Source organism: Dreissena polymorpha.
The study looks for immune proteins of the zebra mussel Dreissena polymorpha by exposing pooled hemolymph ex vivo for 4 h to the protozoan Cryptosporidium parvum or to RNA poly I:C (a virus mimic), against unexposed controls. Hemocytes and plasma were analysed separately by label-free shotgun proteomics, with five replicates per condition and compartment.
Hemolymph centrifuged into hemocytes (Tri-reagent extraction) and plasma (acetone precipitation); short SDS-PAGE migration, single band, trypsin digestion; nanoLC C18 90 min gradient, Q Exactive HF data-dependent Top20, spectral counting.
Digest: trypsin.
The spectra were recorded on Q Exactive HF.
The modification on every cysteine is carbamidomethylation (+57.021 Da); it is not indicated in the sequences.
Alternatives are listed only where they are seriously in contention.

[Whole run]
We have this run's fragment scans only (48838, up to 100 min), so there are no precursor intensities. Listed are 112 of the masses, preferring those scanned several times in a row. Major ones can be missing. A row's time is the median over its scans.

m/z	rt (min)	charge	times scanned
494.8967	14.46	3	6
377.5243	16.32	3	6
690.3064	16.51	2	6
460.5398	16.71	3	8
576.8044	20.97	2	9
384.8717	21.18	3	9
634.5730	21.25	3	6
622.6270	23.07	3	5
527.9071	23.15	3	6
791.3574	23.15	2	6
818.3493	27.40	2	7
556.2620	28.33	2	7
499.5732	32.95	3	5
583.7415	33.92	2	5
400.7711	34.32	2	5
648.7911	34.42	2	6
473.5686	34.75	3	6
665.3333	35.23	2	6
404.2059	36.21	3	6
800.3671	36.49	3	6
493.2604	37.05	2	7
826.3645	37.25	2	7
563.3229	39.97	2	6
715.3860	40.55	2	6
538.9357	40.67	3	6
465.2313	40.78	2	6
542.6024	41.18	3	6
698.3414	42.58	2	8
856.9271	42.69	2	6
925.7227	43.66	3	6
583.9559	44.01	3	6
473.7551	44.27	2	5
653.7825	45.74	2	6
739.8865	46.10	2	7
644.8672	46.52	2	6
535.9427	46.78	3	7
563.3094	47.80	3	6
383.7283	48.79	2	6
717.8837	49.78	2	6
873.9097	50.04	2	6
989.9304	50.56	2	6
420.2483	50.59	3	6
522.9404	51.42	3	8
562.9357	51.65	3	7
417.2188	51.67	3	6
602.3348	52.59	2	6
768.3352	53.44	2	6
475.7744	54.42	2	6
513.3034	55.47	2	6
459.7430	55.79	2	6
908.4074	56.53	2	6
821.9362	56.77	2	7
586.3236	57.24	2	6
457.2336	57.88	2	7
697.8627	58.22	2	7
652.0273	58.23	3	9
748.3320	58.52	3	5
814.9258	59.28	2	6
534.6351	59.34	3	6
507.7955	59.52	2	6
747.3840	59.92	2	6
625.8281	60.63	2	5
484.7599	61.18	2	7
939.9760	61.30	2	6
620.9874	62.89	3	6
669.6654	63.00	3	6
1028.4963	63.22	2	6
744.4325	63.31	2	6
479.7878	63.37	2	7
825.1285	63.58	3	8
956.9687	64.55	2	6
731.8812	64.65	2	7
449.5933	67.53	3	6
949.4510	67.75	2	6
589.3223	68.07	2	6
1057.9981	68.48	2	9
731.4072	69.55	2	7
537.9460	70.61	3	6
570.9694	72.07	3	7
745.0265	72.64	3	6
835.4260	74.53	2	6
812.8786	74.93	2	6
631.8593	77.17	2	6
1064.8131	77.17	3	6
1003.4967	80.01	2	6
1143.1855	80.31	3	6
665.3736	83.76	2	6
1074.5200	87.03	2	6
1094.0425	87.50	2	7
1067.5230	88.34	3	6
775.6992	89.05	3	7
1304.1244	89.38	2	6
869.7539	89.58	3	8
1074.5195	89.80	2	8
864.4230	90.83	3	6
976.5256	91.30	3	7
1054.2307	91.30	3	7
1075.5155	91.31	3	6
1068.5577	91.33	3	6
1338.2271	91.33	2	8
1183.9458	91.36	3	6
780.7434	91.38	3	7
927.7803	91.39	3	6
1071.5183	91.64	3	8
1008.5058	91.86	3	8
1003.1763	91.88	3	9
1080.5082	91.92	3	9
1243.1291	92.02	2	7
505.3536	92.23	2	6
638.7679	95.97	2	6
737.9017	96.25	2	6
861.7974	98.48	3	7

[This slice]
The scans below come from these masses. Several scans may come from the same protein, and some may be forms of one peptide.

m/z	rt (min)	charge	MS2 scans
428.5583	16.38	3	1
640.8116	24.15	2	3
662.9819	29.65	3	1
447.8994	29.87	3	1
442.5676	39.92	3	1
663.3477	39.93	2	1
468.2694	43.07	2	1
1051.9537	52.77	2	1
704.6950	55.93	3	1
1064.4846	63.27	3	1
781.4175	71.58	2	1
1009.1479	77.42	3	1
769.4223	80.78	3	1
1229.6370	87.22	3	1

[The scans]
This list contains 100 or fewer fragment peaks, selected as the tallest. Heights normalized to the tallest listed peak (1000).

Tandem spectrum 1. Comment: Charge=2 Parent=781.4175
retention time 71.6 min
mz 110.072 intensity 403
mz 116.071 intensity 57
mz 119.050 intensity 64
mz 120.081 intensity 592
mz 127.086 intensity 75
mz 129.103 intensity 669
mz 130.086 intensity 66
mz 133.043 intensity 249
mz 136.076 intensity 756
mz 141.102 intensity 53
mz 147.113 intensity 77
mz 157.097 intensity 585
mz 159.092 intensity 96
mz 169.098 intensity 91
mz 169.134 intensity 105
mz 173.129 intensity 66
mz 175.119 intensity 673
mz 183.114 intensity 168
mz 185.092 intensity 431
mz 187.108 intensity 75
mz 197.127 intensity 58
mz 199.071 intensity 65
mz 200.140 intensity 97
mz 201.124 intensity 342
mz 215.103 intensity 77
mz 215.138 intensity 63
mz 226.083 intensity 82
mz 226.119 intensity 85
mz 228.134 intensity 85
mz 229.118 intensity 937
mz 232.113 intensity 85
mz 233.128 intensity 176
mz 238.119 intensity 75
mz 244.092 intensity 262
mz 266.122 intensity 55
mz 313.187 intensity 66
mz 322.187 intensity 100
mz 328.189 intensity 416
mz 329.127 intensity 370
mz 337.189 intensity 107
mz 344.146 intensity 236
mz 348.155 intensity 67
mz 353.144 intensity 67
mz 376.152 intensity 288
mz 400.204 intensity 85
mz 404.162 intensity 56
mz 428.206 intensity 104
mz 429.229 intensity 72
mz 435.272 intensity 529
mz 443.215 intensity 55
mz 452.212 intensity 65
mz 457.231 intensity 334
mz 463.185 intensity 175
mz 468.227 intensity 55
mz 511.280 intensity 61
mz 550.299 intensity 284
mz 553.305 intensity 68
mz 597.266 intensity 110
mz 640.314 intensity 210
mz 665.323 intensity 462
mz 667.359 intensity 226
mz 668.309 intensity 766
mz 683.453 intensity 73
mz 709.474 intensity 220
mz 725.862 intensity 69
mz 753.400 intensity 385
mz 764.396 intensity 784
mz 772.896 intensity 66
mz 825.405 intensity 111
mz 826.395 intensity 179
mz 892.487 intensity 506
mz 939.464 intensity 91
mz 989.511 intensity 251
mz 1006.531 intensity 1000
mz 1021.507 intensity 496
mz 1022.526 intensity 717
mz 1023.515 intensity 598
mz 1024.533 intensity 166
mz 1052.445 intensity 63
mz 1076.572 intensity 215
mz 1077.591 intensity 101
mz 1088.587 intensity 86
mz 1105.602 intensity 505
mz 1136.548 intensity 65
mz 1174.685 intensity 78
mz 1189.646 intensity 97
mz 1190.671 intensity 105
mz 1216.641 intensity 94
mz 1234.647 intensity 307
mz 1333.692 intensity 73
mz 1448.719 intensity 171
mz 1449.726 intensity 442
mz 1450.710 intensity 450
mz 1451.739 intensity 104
Interpreted peaks: 175.12 -> y1 +R; 322.19 -> y2 +F; 435.27 -> y3 +L; 550.30 -> y4 +D; 665.32 -> y5 +D; 764.40 -> y6 +V; 892.49 -> y7 +K; 1006.53 -> y8 +N; 1105.60 -> y9 +V; 553.31 -> y9++; 1234.65 -> y10 +E; 667.36 -> y11++ +V; 229.12 -> b2 +LD; 328.19 -> b3 +V; 457.23 -> b4 +E; 989.51 -> y8-NH3; 1088.59 -> y9-NH3; 1216.64 -> y10-H2O; 201.12 -> a2; 772.90 -> prec-NH3++; 187.11 -> internal-DV-CO; 215.10 -> internal-DV; 344.15 -> internal-DVE; 443.22 -> internal-DVEV; 120.08 -> immonium F
Peptide call: LDVEVNKVDDLFR
Estimated confidence: secure
Competing matches: none in contention
Source protein: SUEL-type lectin domain-containing protein (DPMN_096339, A0A9D4L9P8)

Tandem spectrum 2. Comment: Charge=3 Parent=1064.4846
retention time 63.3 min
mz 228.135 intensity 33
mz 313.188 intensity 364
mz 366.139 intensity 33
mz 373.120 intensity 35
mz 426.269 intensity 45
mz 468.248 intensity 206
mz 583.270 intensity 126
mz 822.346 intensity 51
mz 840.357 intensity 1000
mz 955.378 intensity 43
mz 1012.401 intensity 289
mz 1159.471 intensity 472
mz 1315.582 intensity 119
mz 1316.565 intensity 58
Interpreted peaks: 468.25 -> y4; 583.27 -> y5 +D; 840.36 -> y7 +PC; 955.38 -> y8 +D; 1012.40 -> y9 +G; 1159.47 -> y10 +F; 1315.58 -> y12 +GV; 313.19 -> b3 +VVN; 426.27 -> b4 +L; 822.35 -> y7-H2O; 228.14 -> internal-NL; 373.12 -> internal-DPC
Peptide call: VVNLCNGKNQCSITATN[Deamidated]GVFGDPCDGTYK selected as M+1
Estimated confidence: outside chance
Competing matches: VVNLCN[Deamidated]GKNQCSITATNGVFGDPCDGTYK selected as M+1 (outside chance); VVNLCNGKNQCSITATNGVFGDPCDGTYK selected as M+2 (outside chance); VVNLCNGKN[Deamidated]QCSITATNGVFGDPCDGTYK selected as M+1 (outside chance)
A deamidated peptide is hard to tell from a heavier isotope of the unmodified one.
Source protein: SUEL-type lectin domain-containing protein (DPMN_096339, A0A9D4L9P8)

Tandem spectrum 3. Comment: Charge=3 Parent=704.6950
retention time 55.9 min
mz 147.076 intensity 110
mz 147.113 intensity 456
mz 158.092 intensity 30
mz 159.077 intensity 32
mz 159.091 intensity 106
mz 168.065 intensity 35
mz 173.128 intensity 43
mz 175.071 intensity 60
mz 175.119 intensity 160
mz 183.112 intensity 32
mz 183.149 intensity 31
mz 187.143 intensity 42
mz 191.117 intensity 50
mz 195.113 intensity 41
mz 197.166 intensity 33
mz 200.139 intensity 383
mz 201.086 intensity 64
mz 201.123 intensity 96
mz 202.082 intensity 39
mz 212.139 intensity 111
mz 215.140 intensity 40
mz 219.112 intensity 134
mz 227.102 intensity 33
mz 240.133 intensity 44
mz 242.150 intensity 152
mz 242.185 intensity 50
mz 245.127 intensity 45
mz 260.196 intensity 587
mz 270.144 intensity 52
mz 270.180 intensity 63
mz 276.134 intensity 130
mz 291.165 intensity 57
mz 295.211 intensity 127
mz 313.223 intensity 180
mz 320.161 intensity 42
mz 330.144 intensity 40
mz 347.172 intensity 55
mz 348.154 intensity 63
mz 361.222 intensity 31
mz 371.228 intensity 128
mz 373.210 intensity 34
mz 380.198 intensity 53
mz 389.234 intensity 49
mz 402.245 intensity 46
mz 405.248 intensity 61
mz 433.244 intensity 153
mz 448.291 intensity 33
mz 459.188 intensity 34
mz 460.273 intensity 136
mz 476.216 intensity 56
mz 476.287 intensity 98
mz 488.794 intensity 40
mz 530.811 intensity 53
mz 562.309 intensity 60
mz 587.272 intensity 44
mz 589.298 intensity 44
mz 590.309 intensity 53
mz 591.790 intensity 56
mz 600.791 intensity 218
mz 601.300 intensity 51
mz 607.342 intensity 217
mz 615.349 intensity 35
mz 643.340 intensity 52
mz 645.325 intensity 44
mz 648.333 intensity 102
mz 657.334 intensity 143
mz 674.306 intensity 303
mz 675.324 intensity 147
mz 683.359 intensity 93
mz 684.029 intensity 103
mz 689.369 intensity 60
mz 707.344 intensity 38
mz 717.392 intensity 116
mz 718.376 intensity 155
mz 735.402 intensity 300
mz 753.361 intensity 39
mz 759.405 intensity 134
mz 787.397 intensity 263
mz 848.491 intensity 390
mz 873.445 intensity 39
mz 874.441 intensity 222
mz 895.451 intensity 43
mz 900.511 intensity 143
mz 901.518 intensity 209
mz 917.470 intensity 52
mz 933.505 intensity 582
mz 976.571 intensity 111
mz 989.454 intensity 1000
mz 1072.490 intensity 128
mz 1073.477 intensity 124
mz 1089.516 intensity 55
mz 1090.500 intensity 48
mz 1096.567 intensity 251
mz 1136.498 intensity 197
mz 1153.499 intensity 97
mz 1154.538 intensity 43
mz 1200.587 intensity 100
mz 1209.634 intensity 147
Interpreted peaks: 147.11 -> y1 +K; 260.20 -> y2 +L; 389.23 -> y3 +E; 460.27 -> y4 +A; 607.34 -> y5 +F; 735.40 -> y6 +Q; 848.49 -> y7 +I; 976.57 -> y8 +K; 488.79 -> y8++; 562.31 -> y9++ +M[Oxidation]; 175.07 -> b2 +SS; 674.31 -> b6; 787.40 -> b7 +I; 874.44 -> b8 +S; 989.45 -> b9 +D; 1136.50 -> b10 +M[Oxidation]; 753.36 -> b13++ +KIQ; 242.19 -> y2-H2O; 371.23 -> y3-H2O; 590.31 -> y5-NH3; 717.39 -> y6-H2O; 718.38 -> y6-NH3; 270.14 -> b3-H2O; 1072.49 -> b10-CH4SO; 1200.59 -> b11-CH4SO; 147.08 -> a2; 683.36 -> prec-CH4SO+++; 173.13 -> internal-SI-CO; 183.11 -> internal-SI-H2O; 191.12 -> internal-FA-CO; 201.09 -> internal-AE; 201.12 -> internal-SI; 219.11 -> internal-FA; 242.15 -> internal-IQ; 276.13 -> internal-QF; 330.14 -> internal-FAE-H2O; 347.17 -> internal-QFA; 348.15 -> internal-FAE; 476.22 -> internal-QFAE
Peptide call: SSIDRDISDM[Oxidation]KIQFAELK
Estimated confidence: secure
Competing matches: none in contention
Source protein: SUEL-type lectin domain-containing protein (DPMN_096339, A0A9D4L9P8)
Likely also present: AKIYPFVEGISGK, 2+, precursor 704.90. Ions: 200.14 -> b2; 291.17 -> y3; 313.22 -> b3; 476.29 -> b4; 933.51 -> y9; 1096.57 -> y10

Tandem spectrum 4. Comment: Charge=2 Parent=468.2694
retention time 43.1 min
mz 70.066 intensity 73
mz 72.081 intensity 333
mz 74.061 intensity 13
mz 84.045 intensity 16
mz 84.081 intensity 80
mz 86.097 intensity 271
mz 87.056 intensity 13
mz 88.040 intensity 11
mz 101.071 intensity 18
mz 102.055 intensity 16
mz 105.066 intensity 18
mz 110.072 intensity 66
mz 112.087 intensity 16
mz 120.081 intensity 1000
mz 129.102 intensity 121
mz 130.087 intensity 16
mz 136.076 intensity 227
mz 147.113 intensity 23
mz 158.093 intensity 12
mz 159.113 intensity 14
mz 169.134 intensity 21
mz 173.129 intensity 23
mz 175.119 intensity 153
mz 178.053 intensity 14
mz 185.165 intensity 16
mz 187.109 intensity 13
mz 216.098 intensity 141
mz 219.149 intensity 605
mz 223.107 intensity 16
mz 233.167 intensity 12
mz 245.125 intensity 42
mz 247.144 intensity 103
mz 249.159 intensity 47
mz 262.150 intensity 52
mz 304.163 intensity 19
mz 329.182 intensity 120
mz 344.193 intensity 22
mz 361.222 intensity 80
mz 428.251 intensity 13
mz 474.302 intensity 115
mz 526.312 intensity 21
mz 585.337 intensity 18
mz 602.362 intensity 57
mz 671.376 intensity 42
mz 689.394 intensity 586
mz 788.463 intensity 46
Interpreted peaks: 175.12 -> y1 +R; 262.15 -> y2 +S; 361.22 -> y3 +V; 474.30 -> y4 +L; 602.36 -> y5 +Q; 689.39 -> y6 +S; 788.46 -> y7 +V; 247.14 -> b2 +FV; 158.09 -> y1-NH3; 245.13 -> y2-NH3; 344.19 -> y3-NH3; 585.34 -> y5-NH3; 219.15 -> a2; 159.11 -> internal-VS-CO; 187.11 -> internal-VS; 216.10 -> internal-SQ; 329.18 -> internal-SQL; 428.25 -> internal-VSQL; 72.08 -> immonium V; 84.05 -> immonium Q-NH3; 86.10 -> immonium L/I; 101.07 -> immonium Q; 112.09 -> immonium R-NH3; 120.08 -> immonium F
Peptide call: FVSQLVSR
Estimated confidence: secure
Competing matches: none in contention
Source protein: SUEL-type lectin domain-containing protein (DPMN_096339, A0A9D4L9P8)

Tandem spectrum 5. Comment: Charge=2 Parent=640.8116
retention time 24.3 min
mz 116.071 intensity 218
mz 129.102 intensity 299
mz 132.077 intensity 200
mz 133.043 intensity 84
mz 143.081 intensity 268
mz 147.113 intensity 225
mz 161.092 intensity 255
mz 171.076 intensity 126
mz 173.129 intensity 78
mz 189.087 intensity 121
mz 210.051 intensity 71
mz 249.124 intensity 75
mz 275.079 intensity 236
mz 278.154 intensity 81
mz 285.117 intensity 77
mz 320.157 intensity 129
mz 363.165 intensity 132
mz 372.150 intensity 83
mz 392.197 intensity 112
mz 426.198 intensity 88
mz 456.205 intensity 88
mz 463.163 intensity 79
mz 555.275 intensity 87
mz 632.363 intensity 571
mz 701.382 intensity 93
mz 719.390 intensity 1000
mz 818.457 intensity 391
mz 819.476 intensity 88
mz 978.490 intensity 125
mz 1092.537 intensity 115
Interpreted peaks: 147.11 -> y1 +K; 632.36 -> y6; 719.39 -> y7 +S; 818.46 -> y8 +V; 978.49 -> y9 +C; 1092.54 -> y10 +N; 189.09 -> b2 +ST; 463.16 -> b4 +NC; 129.10 -> y1-H2O; 701.38 -> y7-H2O; 171.08 -> b2-H2O; 285.12 -> b3-H2O; 161.09 -> a2; 275.08 -> internal-NC; 133.04 -> immonium C(cam)
Peptide call: STNCVSPTSTVK
Estimated confidence: secure
Competing matches: none in contention
Source protein: SUEL-type lectin domain-containing protein (DPMN_096339, A0A9D4L9P8)

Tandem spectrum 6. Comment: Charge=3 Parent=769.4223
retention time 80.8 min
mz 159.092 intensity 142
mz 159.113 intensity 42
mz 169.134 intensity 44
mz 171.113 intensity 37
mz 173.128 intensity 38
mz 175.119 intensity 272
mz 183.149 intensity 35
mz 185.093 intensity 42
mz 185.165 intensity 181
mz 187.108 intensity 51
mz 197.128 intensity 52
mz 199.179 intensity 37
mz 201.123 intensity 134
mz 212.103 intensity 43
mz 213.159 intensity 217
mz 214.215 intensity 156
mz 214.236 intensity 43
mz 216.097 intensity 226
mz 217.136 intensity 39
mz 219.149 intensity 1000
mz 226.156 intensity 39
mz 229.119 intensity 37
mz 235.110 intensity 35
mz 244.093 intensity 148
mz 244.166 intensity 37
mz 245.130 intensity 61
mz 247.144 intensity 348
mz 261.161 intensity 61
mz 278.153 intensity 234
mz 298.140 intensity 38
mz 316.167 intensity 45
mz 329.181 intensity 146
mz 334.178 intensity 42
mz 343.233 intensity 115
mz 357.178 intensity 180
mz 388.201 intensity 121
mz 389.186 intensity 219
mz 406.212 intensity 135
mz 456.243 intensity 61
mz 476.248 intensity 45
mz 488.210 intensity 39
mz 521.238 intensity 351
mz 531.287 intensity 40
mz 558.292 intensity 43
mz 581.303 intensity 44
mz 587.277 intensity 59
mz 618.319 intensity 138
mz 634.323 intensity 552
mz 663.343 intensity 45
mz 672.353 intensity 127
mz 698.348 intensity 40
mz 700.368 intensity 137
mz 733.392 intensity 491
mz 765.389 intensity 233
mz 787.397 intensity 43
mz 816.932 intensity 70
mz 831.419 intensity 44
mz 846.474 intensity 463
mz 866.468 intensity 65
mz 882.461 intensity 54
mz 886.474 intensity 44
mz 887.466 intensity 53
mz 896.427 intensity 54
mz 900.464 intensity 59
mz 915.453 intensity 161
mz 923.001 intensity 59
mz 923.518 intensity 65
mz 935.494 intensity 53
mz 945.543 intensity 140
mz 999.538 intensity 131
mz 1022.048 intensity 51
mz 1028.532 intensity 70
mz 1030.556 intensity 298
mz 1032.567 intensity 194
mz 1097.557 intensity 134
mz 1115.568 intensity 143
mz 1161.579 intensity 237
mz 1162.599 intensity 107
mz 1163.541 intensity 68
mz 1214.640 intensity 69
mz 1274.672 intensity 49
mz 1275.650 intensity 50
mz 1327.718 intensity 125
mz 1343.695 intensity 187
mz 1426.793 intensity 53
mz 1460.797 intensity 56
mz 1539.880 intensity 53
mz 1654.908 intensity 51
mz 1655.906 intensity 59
Interpreted peaks: 278.15 -> y2 +MK; 406.21 -> y3 +Q; 521.24 -> y4 +D; 634.32 -> y5 +L; 733.39 -> y6 +V; 846.47 -> y7 +L; 945.54 -> y8 +V; 816.93 -> y14++; 866.47 -> y15++ +V; 923.00 -> y16++ +L; 1030.56 -> y18++ +SQ; 247.14 -> b2 +FV; 334.18 -> b3 +S; 1161.58 -> b10; 581.30 -> b10++; 1274.67 -> b11 +L; 388.20 -> y3-H2O; 389.19 -> y3-NH3; 1022.05 -> y18-NH3++; 316.17 -> b3-H2O; 558.29 -> b5-NH3; 1343.70 -> b12-H2O; 672.35 -> b12-H2O++; 1654.91 -> b15-H2O; 1655.91 -> b15-NH3; 219.15 -> a2; 159.11 -> internal-VS-CO; 173.13 -> internal-LS-CO; 185.17 -> internal-LV-CO; 187.11 -> internal-VS; 201.12 -> internal-LS; 213.16 -> internal-LV; 216.10 -> internal-SQ; 229.12 -> internal-LD; 244.09 -> internal-DQ; 329.18 -> internal-SQL; 357.18 -> internal-LDQ; 456.24 -> internal-VLDQ; 488.21 -> internal-SRDE
Peptide call: FVSQLVSRDELSVLVLDQMK
Estimated confidence: secure
Competing matches: none in contention
Source protein: SUEL-type lectin domain-containing protein (DPMN_096339, A0A9D4L9P8)

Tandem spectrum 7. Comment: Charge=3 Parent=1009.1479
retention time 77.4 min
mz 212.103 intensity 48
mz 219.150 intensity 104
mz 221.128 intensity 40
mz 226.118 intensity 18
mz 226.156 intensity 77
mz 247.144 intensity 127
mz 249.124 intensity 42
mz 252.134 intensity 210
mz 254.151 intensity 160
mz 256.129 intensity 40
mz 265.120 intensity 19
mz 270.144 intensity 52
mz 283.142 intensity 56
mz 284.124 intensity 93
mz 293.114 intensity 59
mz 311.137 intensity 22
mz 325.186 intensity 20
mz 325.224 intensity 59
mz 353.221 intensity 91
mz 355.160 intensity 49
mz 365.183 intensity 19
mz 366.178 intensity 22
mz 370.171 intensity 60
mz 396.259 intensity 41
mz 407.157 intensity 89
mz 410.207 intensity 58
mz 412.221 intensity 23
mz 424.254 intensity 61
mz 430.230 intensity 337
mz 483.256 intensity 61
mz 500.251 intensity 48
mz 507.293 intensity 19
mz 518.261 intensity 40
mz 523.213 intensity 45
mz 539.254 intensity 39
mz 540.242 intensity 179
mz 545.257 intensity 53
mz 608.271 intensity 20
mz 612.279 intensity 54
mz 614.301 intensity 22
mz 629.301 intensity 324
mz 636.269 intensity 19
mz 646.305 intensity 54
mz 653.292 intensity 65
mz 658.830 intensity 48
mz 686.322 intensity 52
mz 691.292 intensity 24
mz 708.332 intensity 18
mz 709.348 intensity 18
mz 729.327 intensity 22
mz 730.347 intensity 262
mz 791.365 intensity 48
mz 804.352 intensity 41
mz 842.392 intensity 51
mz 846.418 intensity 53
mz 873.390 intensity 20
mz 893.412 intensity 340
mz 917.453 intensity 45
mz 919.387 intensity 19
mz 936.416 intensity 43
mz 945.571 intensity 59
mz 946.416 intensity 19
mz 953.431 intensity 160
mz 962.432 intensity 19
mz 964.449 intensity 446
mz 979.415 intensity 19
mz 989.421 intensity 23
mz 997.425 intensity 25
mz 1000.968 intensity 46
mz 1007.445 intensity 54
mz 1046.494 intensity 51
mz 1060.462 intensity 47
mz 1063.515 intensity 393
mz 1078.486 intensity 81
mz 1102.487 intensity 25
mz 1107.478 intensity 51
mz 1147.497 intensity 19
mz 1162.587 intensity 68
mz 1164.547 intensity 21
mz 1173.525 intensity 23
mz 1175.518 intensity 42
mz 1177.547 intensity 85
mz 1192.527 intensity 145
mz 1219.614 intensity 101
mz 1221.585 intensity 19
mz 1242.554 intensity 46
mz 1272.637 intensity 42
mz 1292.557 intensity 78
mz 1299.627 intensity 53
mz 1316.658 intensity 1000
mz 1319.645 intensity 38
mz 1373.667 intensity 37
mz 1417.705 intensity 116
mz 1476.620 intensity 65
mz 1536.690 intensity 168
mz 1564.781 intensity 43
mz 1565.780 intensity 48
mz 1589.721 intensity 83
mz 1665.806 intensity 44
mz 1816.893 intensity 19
Interpreted peaks: 629.30 -> y5; 730.35 -> y6 +T; 893.41 -> y7 +Y; 964.45 -> y8 +A; 1063.52 -> y9 +V; 1162.59 -> y10 +V; 1219.61 -> y11 +G; 1316.66 -> y12 +P; 658.83 -> y12++; 1417.71 -> y13 +T; 709.35 -> y13++; 1564.78 -> y14 +F; 1665.81 -> y15 +T; 917.45 -> y17++ +PA; 247.14 -> b2 +VF; 410.21 -> b3 +Y; 539.25 -> b4 +E; 653.29 -> b5 +N; 936.42 -> b8 +PAD; 1007.45 -> b9 +A; 1078.49 -> b10 +A; 1192.53 -> b11 +N; 612.28 -> y5-NH3; 1046.49 -> y9-NH3; 1299.63 -> y12-NH3; 1816.89 -> y17-NH3; 636.27 -> b5-NH3; 804.35 -> b7-NH3; 919.39 -> b8-NH3; 1060.46 -> b10-H2O; 219.15 -> a2; 212.10 -> internal-NP; 221.13 -> internal-TF-CO; 249.12 -> internal-TF; 252.13 -> internal-PAT-H2O; 254.15 -> internal-PGV; 256.13 -> internal-TPG; 265.12 -> internal-YT; 270.14 -> internal-PAT; 283.14 -> internal-NPA; 284.12 -> internal-PAD; 293.11 -> internal-YE; 311.14 -> internal-FY; 353.22 -> internal-PGVV; 355.16 -> internal-PADA; 407.16 -> internal-YEN; 424.25 -> internal-PGVVA; 518.26 -> internal-PATFT; 540.24 -> internal-PADAAN; 1565.78 -> y14 13C
Peptide call: VFYENPADAANPATFTPGVVAYTPNNER
Estimated confidence: secure
Competing matches: none in contention
Source protein: Carboxypeptidase regulatory-like domain-containing protein (DPMN_005284, A0A9D4MSY7)
Likely also present: IPGTNPFDMEASITDPEGK, 2+, precursor 1009.97. Ions: 430.23 -> y4; 483.26 -> b5; 545.26 -> y5; 646.31 -> y6; 846.42 -> y8; 1102.49 -> b10; 1173.53 -> b11; 1177.55 -> y11; 1536.69 -> y14; 1589.72 -> b15

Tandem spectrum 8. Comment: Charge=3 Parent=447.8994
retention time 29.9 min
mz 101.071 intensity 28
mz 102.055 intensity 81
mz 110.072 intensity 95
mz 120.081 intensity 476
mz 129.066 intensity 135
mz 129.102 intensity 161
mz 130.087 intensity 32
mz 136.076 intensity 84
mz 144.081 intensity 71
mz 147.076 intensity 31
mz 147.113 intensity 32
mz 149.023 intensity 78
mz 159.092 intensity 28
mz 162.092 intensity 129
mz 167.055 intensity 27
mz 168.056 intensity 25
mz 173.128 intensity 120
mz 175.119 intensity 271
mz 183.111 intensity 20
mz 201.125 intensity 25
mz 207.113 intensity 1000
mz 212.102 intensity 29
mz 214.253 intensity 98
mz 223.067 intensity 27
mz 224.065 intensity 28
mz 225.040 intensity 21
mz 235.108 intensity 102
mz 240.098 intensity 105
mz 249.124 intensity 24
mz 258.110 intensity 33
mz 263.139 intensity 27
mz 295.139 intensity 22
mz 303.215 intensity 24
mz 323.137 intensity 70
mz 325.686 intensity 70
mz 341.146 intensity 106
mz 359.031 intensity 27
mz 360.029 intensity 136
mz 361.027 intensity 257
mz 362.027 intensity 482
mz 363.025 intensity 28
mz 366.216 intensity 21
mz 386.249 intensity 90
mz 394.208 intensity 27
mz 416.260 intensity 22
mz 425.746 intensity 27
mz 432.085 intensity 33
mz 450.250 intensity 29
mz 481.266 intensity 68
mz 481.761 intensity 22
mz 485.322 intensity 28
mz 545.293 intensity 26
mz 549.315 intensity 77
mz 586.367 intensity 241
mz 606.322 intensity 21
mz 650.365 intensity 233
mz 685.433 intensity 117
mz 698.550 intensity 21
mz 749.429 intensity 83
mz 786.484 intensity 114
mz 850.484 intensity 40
Interpreted peaks: 175.12 -> y1 +R; 303.22 -> y2 +K; 450.25 -> y3 +M[Oxidation]; 549.32 -> y4 +V; 650.37 -> y5 +T; 325.69 -> y5++; 749.43 -> y6 +V; 850.48 -> y7 +T; 425.75 -> y7++; 235.11 -> b2 +SF; 386.25 -> y3-CH4SO; 485.32 -> y4-CH4SO; 586.37 -> y5-CH4SO; 685.43 -> y6-CH4SO; 366.22 -> y6-H2O++; 786.48 -> y7-CH4SO; 481.27 -> y8-NH3++; 545.29 -> y9-H2O++; 207.11 -> a2; 173.13 -> internal-TV-CO; 201.13 -> internal-TV; 240.10 -> internal-EQ-H2O; 258.11 -> internal-EQ; 101.07 -> immonium Q; 102.06 -> immonium E; 120.08 -> immonium F
Peptide call: SFEQTVTVM[Oxidation]KR
Estimated confidence: secure
Competing matches: none in contention
Source protein: SUEL-type lectin domain-containing protein (DPMN_096339, A0A9D4L9P8)

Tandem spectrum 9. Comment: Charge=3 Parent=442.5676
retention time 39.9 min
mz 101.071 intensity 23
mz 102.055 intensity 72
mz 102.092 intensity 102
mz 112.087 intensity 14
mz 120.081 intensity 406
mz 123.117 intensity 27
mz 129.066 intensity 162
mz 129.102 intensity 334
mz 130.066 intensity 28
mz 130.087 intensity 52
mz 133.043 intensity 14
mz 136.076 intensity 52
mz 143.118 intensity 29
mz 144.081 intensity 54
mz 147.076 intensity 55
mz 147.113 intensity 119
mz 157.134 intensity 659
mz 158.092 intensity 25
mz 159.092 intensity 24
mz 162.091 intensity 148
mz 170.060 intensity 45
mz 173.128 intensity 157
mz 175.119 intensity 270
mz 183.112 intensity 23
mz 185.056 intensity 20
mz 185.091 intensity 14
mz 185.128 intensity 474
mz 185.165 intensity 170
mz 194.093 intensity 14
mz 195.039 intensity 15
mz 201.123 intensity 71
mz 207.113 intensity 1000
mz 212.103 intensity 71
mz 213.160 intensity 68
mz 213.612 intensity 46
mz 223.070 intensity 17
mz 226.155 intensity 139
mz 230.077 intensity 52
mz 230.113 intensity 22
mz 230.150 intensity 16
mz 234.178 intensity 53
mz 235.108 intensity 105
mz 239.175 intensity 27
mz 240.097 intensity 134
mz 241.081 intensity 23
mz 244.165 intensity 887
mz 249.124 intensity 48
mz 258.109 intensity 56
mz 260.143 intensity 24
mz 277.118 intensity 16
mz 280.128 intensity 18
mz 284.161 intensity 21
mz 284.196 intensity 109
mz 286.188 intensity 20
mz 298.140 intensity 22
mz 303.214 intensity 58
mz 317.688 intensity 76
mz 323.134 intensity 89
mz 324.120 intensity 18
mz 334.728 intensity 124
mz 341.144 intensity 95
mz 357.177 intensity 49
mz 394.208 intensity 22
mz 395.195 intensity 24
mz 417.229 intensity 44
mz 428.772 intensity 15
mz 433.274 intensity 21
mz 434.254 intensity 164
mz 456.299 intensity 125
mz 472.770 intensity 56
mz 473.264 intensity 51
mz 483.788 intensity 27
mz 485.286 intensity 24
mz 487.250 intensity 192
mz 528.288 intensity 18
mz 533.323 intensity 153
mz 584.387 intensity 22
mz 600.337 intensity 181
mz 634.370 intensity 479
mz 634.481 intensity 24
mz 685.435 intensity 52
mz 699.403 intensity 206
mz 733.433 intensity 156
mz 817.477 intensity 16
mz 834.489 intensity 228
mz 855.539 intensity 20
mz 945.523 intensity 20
Against scan 8, this peptide measures about 16.00 Da lighter. Shared peaks include that scan's b2, y1 and y2. Shifted by that mass, divided by the ion's charge: scan 8's y3 to 434.25, y4 to 533.32, y5 to 634.37, y5++ to 317.69, y6 to 733.43.
Interpreted peaks: 175.12 -> y1 +R; 303.21 -> y2 +K; 434.25 -> y3 +M; 533.32 -> y4 +V; 634.37 -> y5 +T; 317.69 -> y5++; 733.43 -> y6 +V; 834.49 -> y7 +T; 235.11 -> b2 +SF; 158.09 -> y1-NH3; 286.19 -> y2-NH3; 417.23 -> y3-NH3; 945.52 -> y8-NH3; 472.77 -> y8-H2O++; 473.26 -> y8-NH3++; 207.11 -> a2; 101.07 -> immonium Q; 102.06 -> immonium E; 112.09 -> immonium R-NH3; 120.08 -> immonium F
Peptide call: SFEQTVTVMKR
Estimated confidence: secure
Competing matches: none in contention
Source protein: SUEL-type lectin domain-containing protein (DPMN_096339, A0A9D4L9P8)

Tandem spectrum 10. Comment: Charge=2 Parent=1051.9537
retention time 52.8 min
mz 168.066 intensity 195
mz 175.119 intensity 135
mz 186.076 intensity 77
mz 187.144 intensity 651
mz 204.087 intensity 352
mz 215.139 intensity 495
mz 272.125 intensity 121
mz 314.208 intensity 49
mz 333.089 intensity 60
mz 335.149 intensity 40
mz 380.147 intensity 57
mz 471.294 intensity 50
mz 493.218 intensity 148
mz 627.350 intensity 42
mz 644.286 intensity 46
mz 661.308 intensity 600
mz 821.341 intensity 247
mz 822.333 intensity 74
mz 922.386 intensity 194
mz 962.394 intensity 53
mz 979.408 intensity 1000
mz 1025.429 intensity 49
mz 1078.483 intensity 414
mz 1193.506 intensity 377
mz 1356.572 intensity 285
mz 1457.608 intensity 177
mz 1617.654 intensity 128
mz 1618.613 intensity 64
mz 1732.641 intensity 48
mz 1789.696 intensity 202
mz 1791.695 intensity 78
Interpreted peaks: 175.12 -> y1 +R; 335.15 -> y2 +C; 493.22 -> y4 +GT; 661.31 -> y6 +PA; 821.34 -> y7 +C; 922.39 -> y8 +T; 979.41 -> y9 +G; 1078.48 -> y10 +V; 1193.51 -> y11 +D; 1356.57 -> y12 +Y; 1457.61 -> y13 +T; 1617.65 -> y14 +C; 1789.70 -> y16 +GD; 215.14 -> b2 +TL; 314.21 -> b3 +V; 1025.43 -> b9; 644.29 -> y6-NH3; 962.39 -> y9-NH3; 187.14 -> a2; 272.13 -> internal-VGD; 333.09 -> internal-GDC; 380.15 -> internal-TYD
Peptide call: TLVGDCTYDVGTCPAGTCR
Estimated confidence: secure
Competing matches: none in contention
Source protein: Carboxypeptidase regulatory-like domain-containing protein (DPMN_005284, A0A9D4MSY7)

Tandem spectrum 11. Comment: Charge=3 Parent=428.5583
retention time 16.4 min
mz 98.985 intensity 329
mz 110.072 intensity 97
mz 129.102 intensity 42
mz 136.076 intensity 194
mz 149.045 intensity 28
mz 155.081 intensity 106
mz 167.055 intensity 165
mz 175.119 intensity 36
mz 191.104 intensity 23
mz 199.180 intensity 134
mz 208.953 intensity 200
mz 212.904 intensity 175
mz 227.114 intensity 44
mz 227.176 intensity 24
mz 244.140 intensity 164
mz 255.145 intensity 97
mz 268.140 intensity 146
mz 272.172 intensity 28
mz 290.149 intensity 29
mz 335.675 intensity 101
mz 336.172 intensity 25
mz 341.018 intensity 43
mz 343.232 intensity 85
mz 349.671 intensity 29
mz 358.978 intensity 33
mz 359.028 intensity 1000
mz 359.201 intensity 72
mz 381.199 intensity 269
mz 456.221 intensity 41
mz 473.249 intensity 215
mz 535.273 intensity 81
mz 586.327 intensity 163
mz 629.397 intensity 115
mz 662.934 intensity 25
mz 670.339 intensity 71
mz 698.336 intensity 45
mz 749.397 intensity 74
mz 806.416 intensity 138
Interpreted peaks: 175.12 -> y1 +R; 272.17 -> y2 +P; 359.20 -> y3 +S; 473.25 -> y4 +N; 586.33 -> y5 +L; 749.40 -> y6 +Y; 806.42 -> y7 +G; 244.14 -> b2 +SR; 381.20 -> b3 +H; 191.10 -> b3++; 535.27 -> b5 +PG; 268.14 -> b5++; 698.34 -> b6 +Y; 349.67 -> b6++; 255.15 -> y2-NH3; 456.22 -> y4-NH3; 227.11 -> b2-NH3; 670.34 -> a6; 155.08 -> internal-PG; 110.07 -> immonium H; 136.08 -> immonium Y
Peptide call: SRHPGYLNSPR
Estimated confidence: secure
Competing matches: none in contention
Source protein: Cell wall hydrolase SleB domain-containing protein (DPMN_143986, A0A9D4JNR6)

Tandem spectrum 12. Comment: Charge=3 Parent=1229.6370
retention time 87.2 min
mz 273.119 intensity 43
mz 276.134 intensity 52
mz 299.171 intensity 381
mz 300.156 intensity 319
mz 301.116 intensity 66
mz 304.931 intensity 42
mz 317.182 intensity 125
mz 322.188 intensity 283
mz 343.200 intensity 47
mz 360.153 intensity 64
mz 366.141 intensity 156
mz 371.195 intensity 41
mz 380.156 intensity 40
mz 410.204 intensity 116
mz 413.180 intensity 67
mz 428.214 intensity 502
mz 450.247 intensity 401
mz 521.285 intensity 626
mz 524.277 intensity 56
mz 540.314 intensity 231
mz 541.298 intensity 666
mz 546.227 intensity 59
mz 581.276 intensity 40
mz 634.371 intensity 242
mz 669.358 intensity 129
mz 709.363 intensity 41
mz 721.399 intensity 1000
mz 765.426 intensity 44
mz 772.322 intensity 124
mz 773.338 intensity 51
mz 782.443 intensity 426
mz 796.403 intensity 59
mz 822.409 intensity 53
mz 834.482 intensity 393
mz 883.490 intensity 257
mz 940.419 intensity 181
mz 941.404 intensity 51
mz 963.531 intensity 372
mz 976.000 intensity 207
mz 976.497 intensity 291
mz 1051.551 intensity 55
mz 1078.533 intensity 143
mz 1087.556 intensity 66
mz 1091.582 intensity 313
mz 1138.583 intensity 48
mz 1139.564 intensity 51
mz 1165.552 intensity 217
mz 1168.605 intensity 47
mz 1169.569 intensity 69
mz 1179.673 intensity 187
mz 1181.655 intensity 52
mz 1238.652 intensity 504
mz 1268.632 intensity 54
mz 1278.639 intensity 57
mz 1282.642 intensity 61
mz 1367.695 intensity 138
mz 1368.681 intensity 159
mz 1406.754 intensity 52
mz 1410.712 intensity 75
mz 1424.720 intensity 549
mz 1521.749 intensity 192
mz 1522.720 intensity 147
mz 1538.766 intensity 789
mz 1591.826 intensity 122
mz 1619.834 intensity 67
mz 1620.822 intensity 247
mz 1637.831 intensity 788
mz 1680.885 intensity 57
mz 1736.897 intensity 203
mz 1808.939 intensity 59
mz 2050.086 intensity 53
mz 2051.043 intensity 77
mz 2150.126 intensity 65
Interpreted peaks: 322.19 -> y2 +FR; 450.25 -> y3 +Q; 521.29 -> y4 +A; 634.37 -> y5 +L; 721.40 -> y6 +S; 834.48 -> y7 +I; 963.53 -> y8 +E; 1091.58 -> y9 +Q; 1238.65 -> y10 +F; 1367.70 -> y11 +E; 1424.72 -> y12 +G; 1538.77 -> y13 +N; 1637.83 -> y14 +V; 1736.90 -> y15 +V; 300.16 -> b3 +[Acetyl]-SIG; 428.21 -> b4 +Q; 541.30 -> b5 +L; 669.36 -> b6 +Q; 782.44 -> b7 +L; 883.49 -> b8 +T; 1179.67 -> b11 +KPA; 976.00 -> b18++; 410.20 -> b4-H2O; 524.28 -> b5-NH3; 273.12 -> internal-SNA; 276.13 -> internal-FQ; 299.17 -> internal-IGQ; 301.12 -> internal-NGE; 343.20 -> internal-QLT; 360.15 -> internal-SSNA; 371.20 -> internal-QEI; 413.18 -> internal-PEW; 581.28 -> internal-PAPEW; 976.50 -> b18++ 13C
Peptide call: [Acetyl]-SIGQLQLTKPAPEWSSNAVVNGEFQEISLAQFR
Estimated confidence: secure
Competing matches: none in contention
Source protein: Thioredoxin peroxidase (DPMN_083120, A0A9D4BHY5)

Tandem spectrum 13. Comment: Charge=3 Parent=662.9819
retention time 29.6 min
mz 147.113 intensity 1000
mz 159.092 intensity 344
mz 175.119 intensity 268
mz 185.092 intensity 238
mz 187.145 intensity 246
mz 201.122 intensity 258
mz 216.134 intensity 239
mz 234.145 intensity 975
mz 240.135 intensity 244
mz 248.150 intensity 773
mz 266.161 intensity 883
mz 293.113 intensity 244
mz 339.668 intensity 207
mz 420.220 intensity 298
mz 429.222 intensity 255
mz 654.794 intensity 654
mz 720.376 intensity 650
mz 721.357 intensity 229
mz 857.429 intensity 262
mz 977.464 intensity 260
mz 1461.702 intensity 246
Interpreted peaks: 147.11 -> y1 +K; 234.15 -> y2 +S; 420.22 -> y3 +W; 720.38 -> y6 +TQA; 857.43 -> y7 +H; 266.16 -> b2 +HK; 429.22 -> b3 +Y; 216.13 -> y2-H2O; 248.15 -> b2-H2O; 293.11 -> internal-YE; 159.09 -> immonium W
Peptide call: HKYETLDDAGHTQAWSK
Estimated confidence: probable
Competing matches: none in contention
Source protein: Cell wall hydrolase SleB domain-containing protein (DPMN_143986, A0A9D4JNR6)

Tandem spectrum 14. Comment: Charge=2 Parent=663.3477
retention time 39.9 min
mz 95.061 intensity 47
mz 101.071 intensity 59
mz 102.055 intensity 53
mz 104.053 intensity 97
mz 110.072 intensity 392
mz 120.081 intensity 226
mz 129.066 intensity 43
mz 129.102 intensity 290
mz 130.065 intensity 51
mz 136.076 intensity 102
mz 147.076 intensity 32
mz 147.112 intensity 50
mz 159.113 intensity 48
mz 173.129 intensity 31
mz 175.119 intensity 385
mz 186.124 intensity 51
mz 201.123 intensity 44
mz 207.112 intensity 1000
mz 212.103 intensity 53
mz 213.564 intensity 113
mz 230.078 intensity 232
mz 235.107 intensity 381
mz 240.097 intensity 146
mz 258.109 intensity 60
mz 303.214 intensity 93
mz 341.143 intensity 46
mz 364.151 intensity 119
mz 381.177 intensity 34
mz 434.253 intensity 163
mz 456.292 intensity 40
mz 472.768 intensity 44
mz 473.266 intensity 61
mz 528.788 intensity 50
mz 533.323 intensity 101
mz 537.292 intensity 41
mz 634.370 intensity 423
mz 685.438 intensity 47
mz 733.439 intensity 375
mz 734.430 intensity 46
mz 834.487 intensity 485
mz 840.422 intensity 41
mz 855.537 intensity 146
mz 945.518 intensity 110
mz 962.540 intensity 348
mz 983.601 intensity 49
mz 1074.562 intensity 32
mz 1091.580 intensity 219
Same neutral mass as scan 9, at another charge and at about the same time. Recurring here: scan 9's b2, y1, y2, y3, y4, y5, y6 and y7.
Interpreted peaks: 175.12 -> y1 +R; 303.21 -> y2 +K; 434.25 -> y3 +M; 533.32 -> y4 +V; 634.37 -> y5 +T; 733.44 -> y6 +V; 834.49 -> y7 +T; 962.54 -> y8 +Q; 1091.58 -> y9 +E; 235.11 -> b2 +SF; 364.15 -> b3 +E; 945.52 -> y8-NH3; 472.77 -> y8-H2O++; 473.27 -> y8-NH3++; 1074.56 -> y9-NH3; 537.29 -> y9-H2O++; 207.11 -> a2; 173.13 -> internal-TV-CO; 201.12 -> internal-TV; 240.10 -> internal-EQ-H2O; 258.11 -> internal-EQ; 101.07 -> immonium Q; 102.06 -> immonium E; 104.05 -> immonium M; 120.08 -> immonium F
Peptide call: SFEQTVTVMKR
Estimated confidence: secure
Competing matches: none in contention
Source protein: SUEL-type lectin domain-containing protein (DPMN_096339, A0A9D4L9P8)

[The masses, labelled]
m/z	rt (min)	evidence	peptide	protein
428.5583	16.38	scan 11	SRHPGYLNSPR	Cell wall hydrolase SleB domain-containing protein (A0A9D4JNR6)
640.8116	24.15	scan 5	STNCVSPTSTVK	SUEL-type lectin domain-containing protein (A0A9D4L9P8)
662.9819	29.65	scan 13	HKYETLDDAGHTQAWSK	Cell wall hydrolase SleB domain-containing protein (A0A9D4JNR6)
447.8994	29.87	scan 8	SFEQTVTVM[Oxidation]KR	SUEL-type lectin domain-containing protein (A0A9D4L9P8)
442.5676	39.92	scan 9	SFEQTVTVMKR	SUEL-type lectin domain-containing protein (A0A9D4L9P8)
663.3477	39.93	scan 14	SFEQTVTVMKR	SUEL-type lectin domain-containing protein (A0A9D4L9P8)
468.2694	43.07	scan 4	FVSQLVSR	SUEL-type lectin domain-containing protein (A0A9D4L9P8)
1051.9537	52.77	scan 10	TLVGDCTYDVGTCPAGTCR	Carboxypeptidase regulatory-like domain-containing protein (A0A9D4MSY7)
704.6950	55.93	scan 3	SSIDRDISDM[Oxidation]KIQFAELK	SUEL-type lectin domain-containing protein (A0A9D4L9P8)
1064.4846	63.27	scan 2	VVNLCNGKNQCSITATN[Deamidated]GVFGDPCDGTYK selected as M+1 (uncertain)	SUEL-type lectin domain-containing protein (A0A9D4L9P8)
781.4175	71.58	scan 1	LDVEVNKVDDLFR	SUEL-type lectin domain-containing protein (A0A9D4L9P8)
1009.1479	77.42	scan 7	VFYENPADAANPATFTPGVVAYTPNNER	Carboxypeptidase regulatory-like domain-containing protein (A0A9D4MSY7)
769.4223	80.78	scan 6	FVSQLVSRDELSVLVLDQMK	SUEL-type lectin domain-containing protein (A0A9D4L9P8)
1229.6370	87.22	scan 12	[Acetyl]-SIGQLQLTKPAPEWSSNAVVNGEFQEISLAQFR	Thioredoxin peroxidase (A0A9D4BHY5)

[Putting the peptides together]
- Scans 1, 2, 3, 4, 5, 6, 8, 9 and 14: 7 peptides of SUEL-type lectin domain-containing protein (DPMN_096339, A0A9D4L9P8). These scans cover residues 40-57, 176-186, 201-220, 247-259 and 320-360 of its 369 residues.
- Scans 7 and 10: 2 peptides of Carboxypeptidase regulatory-like domain-containing protein (DPMN_005284, A0A9D4MSY7). These scans cover residues 113-131 and 429-456 of its 764 residues.
- Scans 11 and 13: 2 peptides of Cell wall hydrolase SleB domain-containing protein (DPMN_143986, A0A9D4JNR6). These scans cover residues 33-43 and 55-71 of its 139 residues.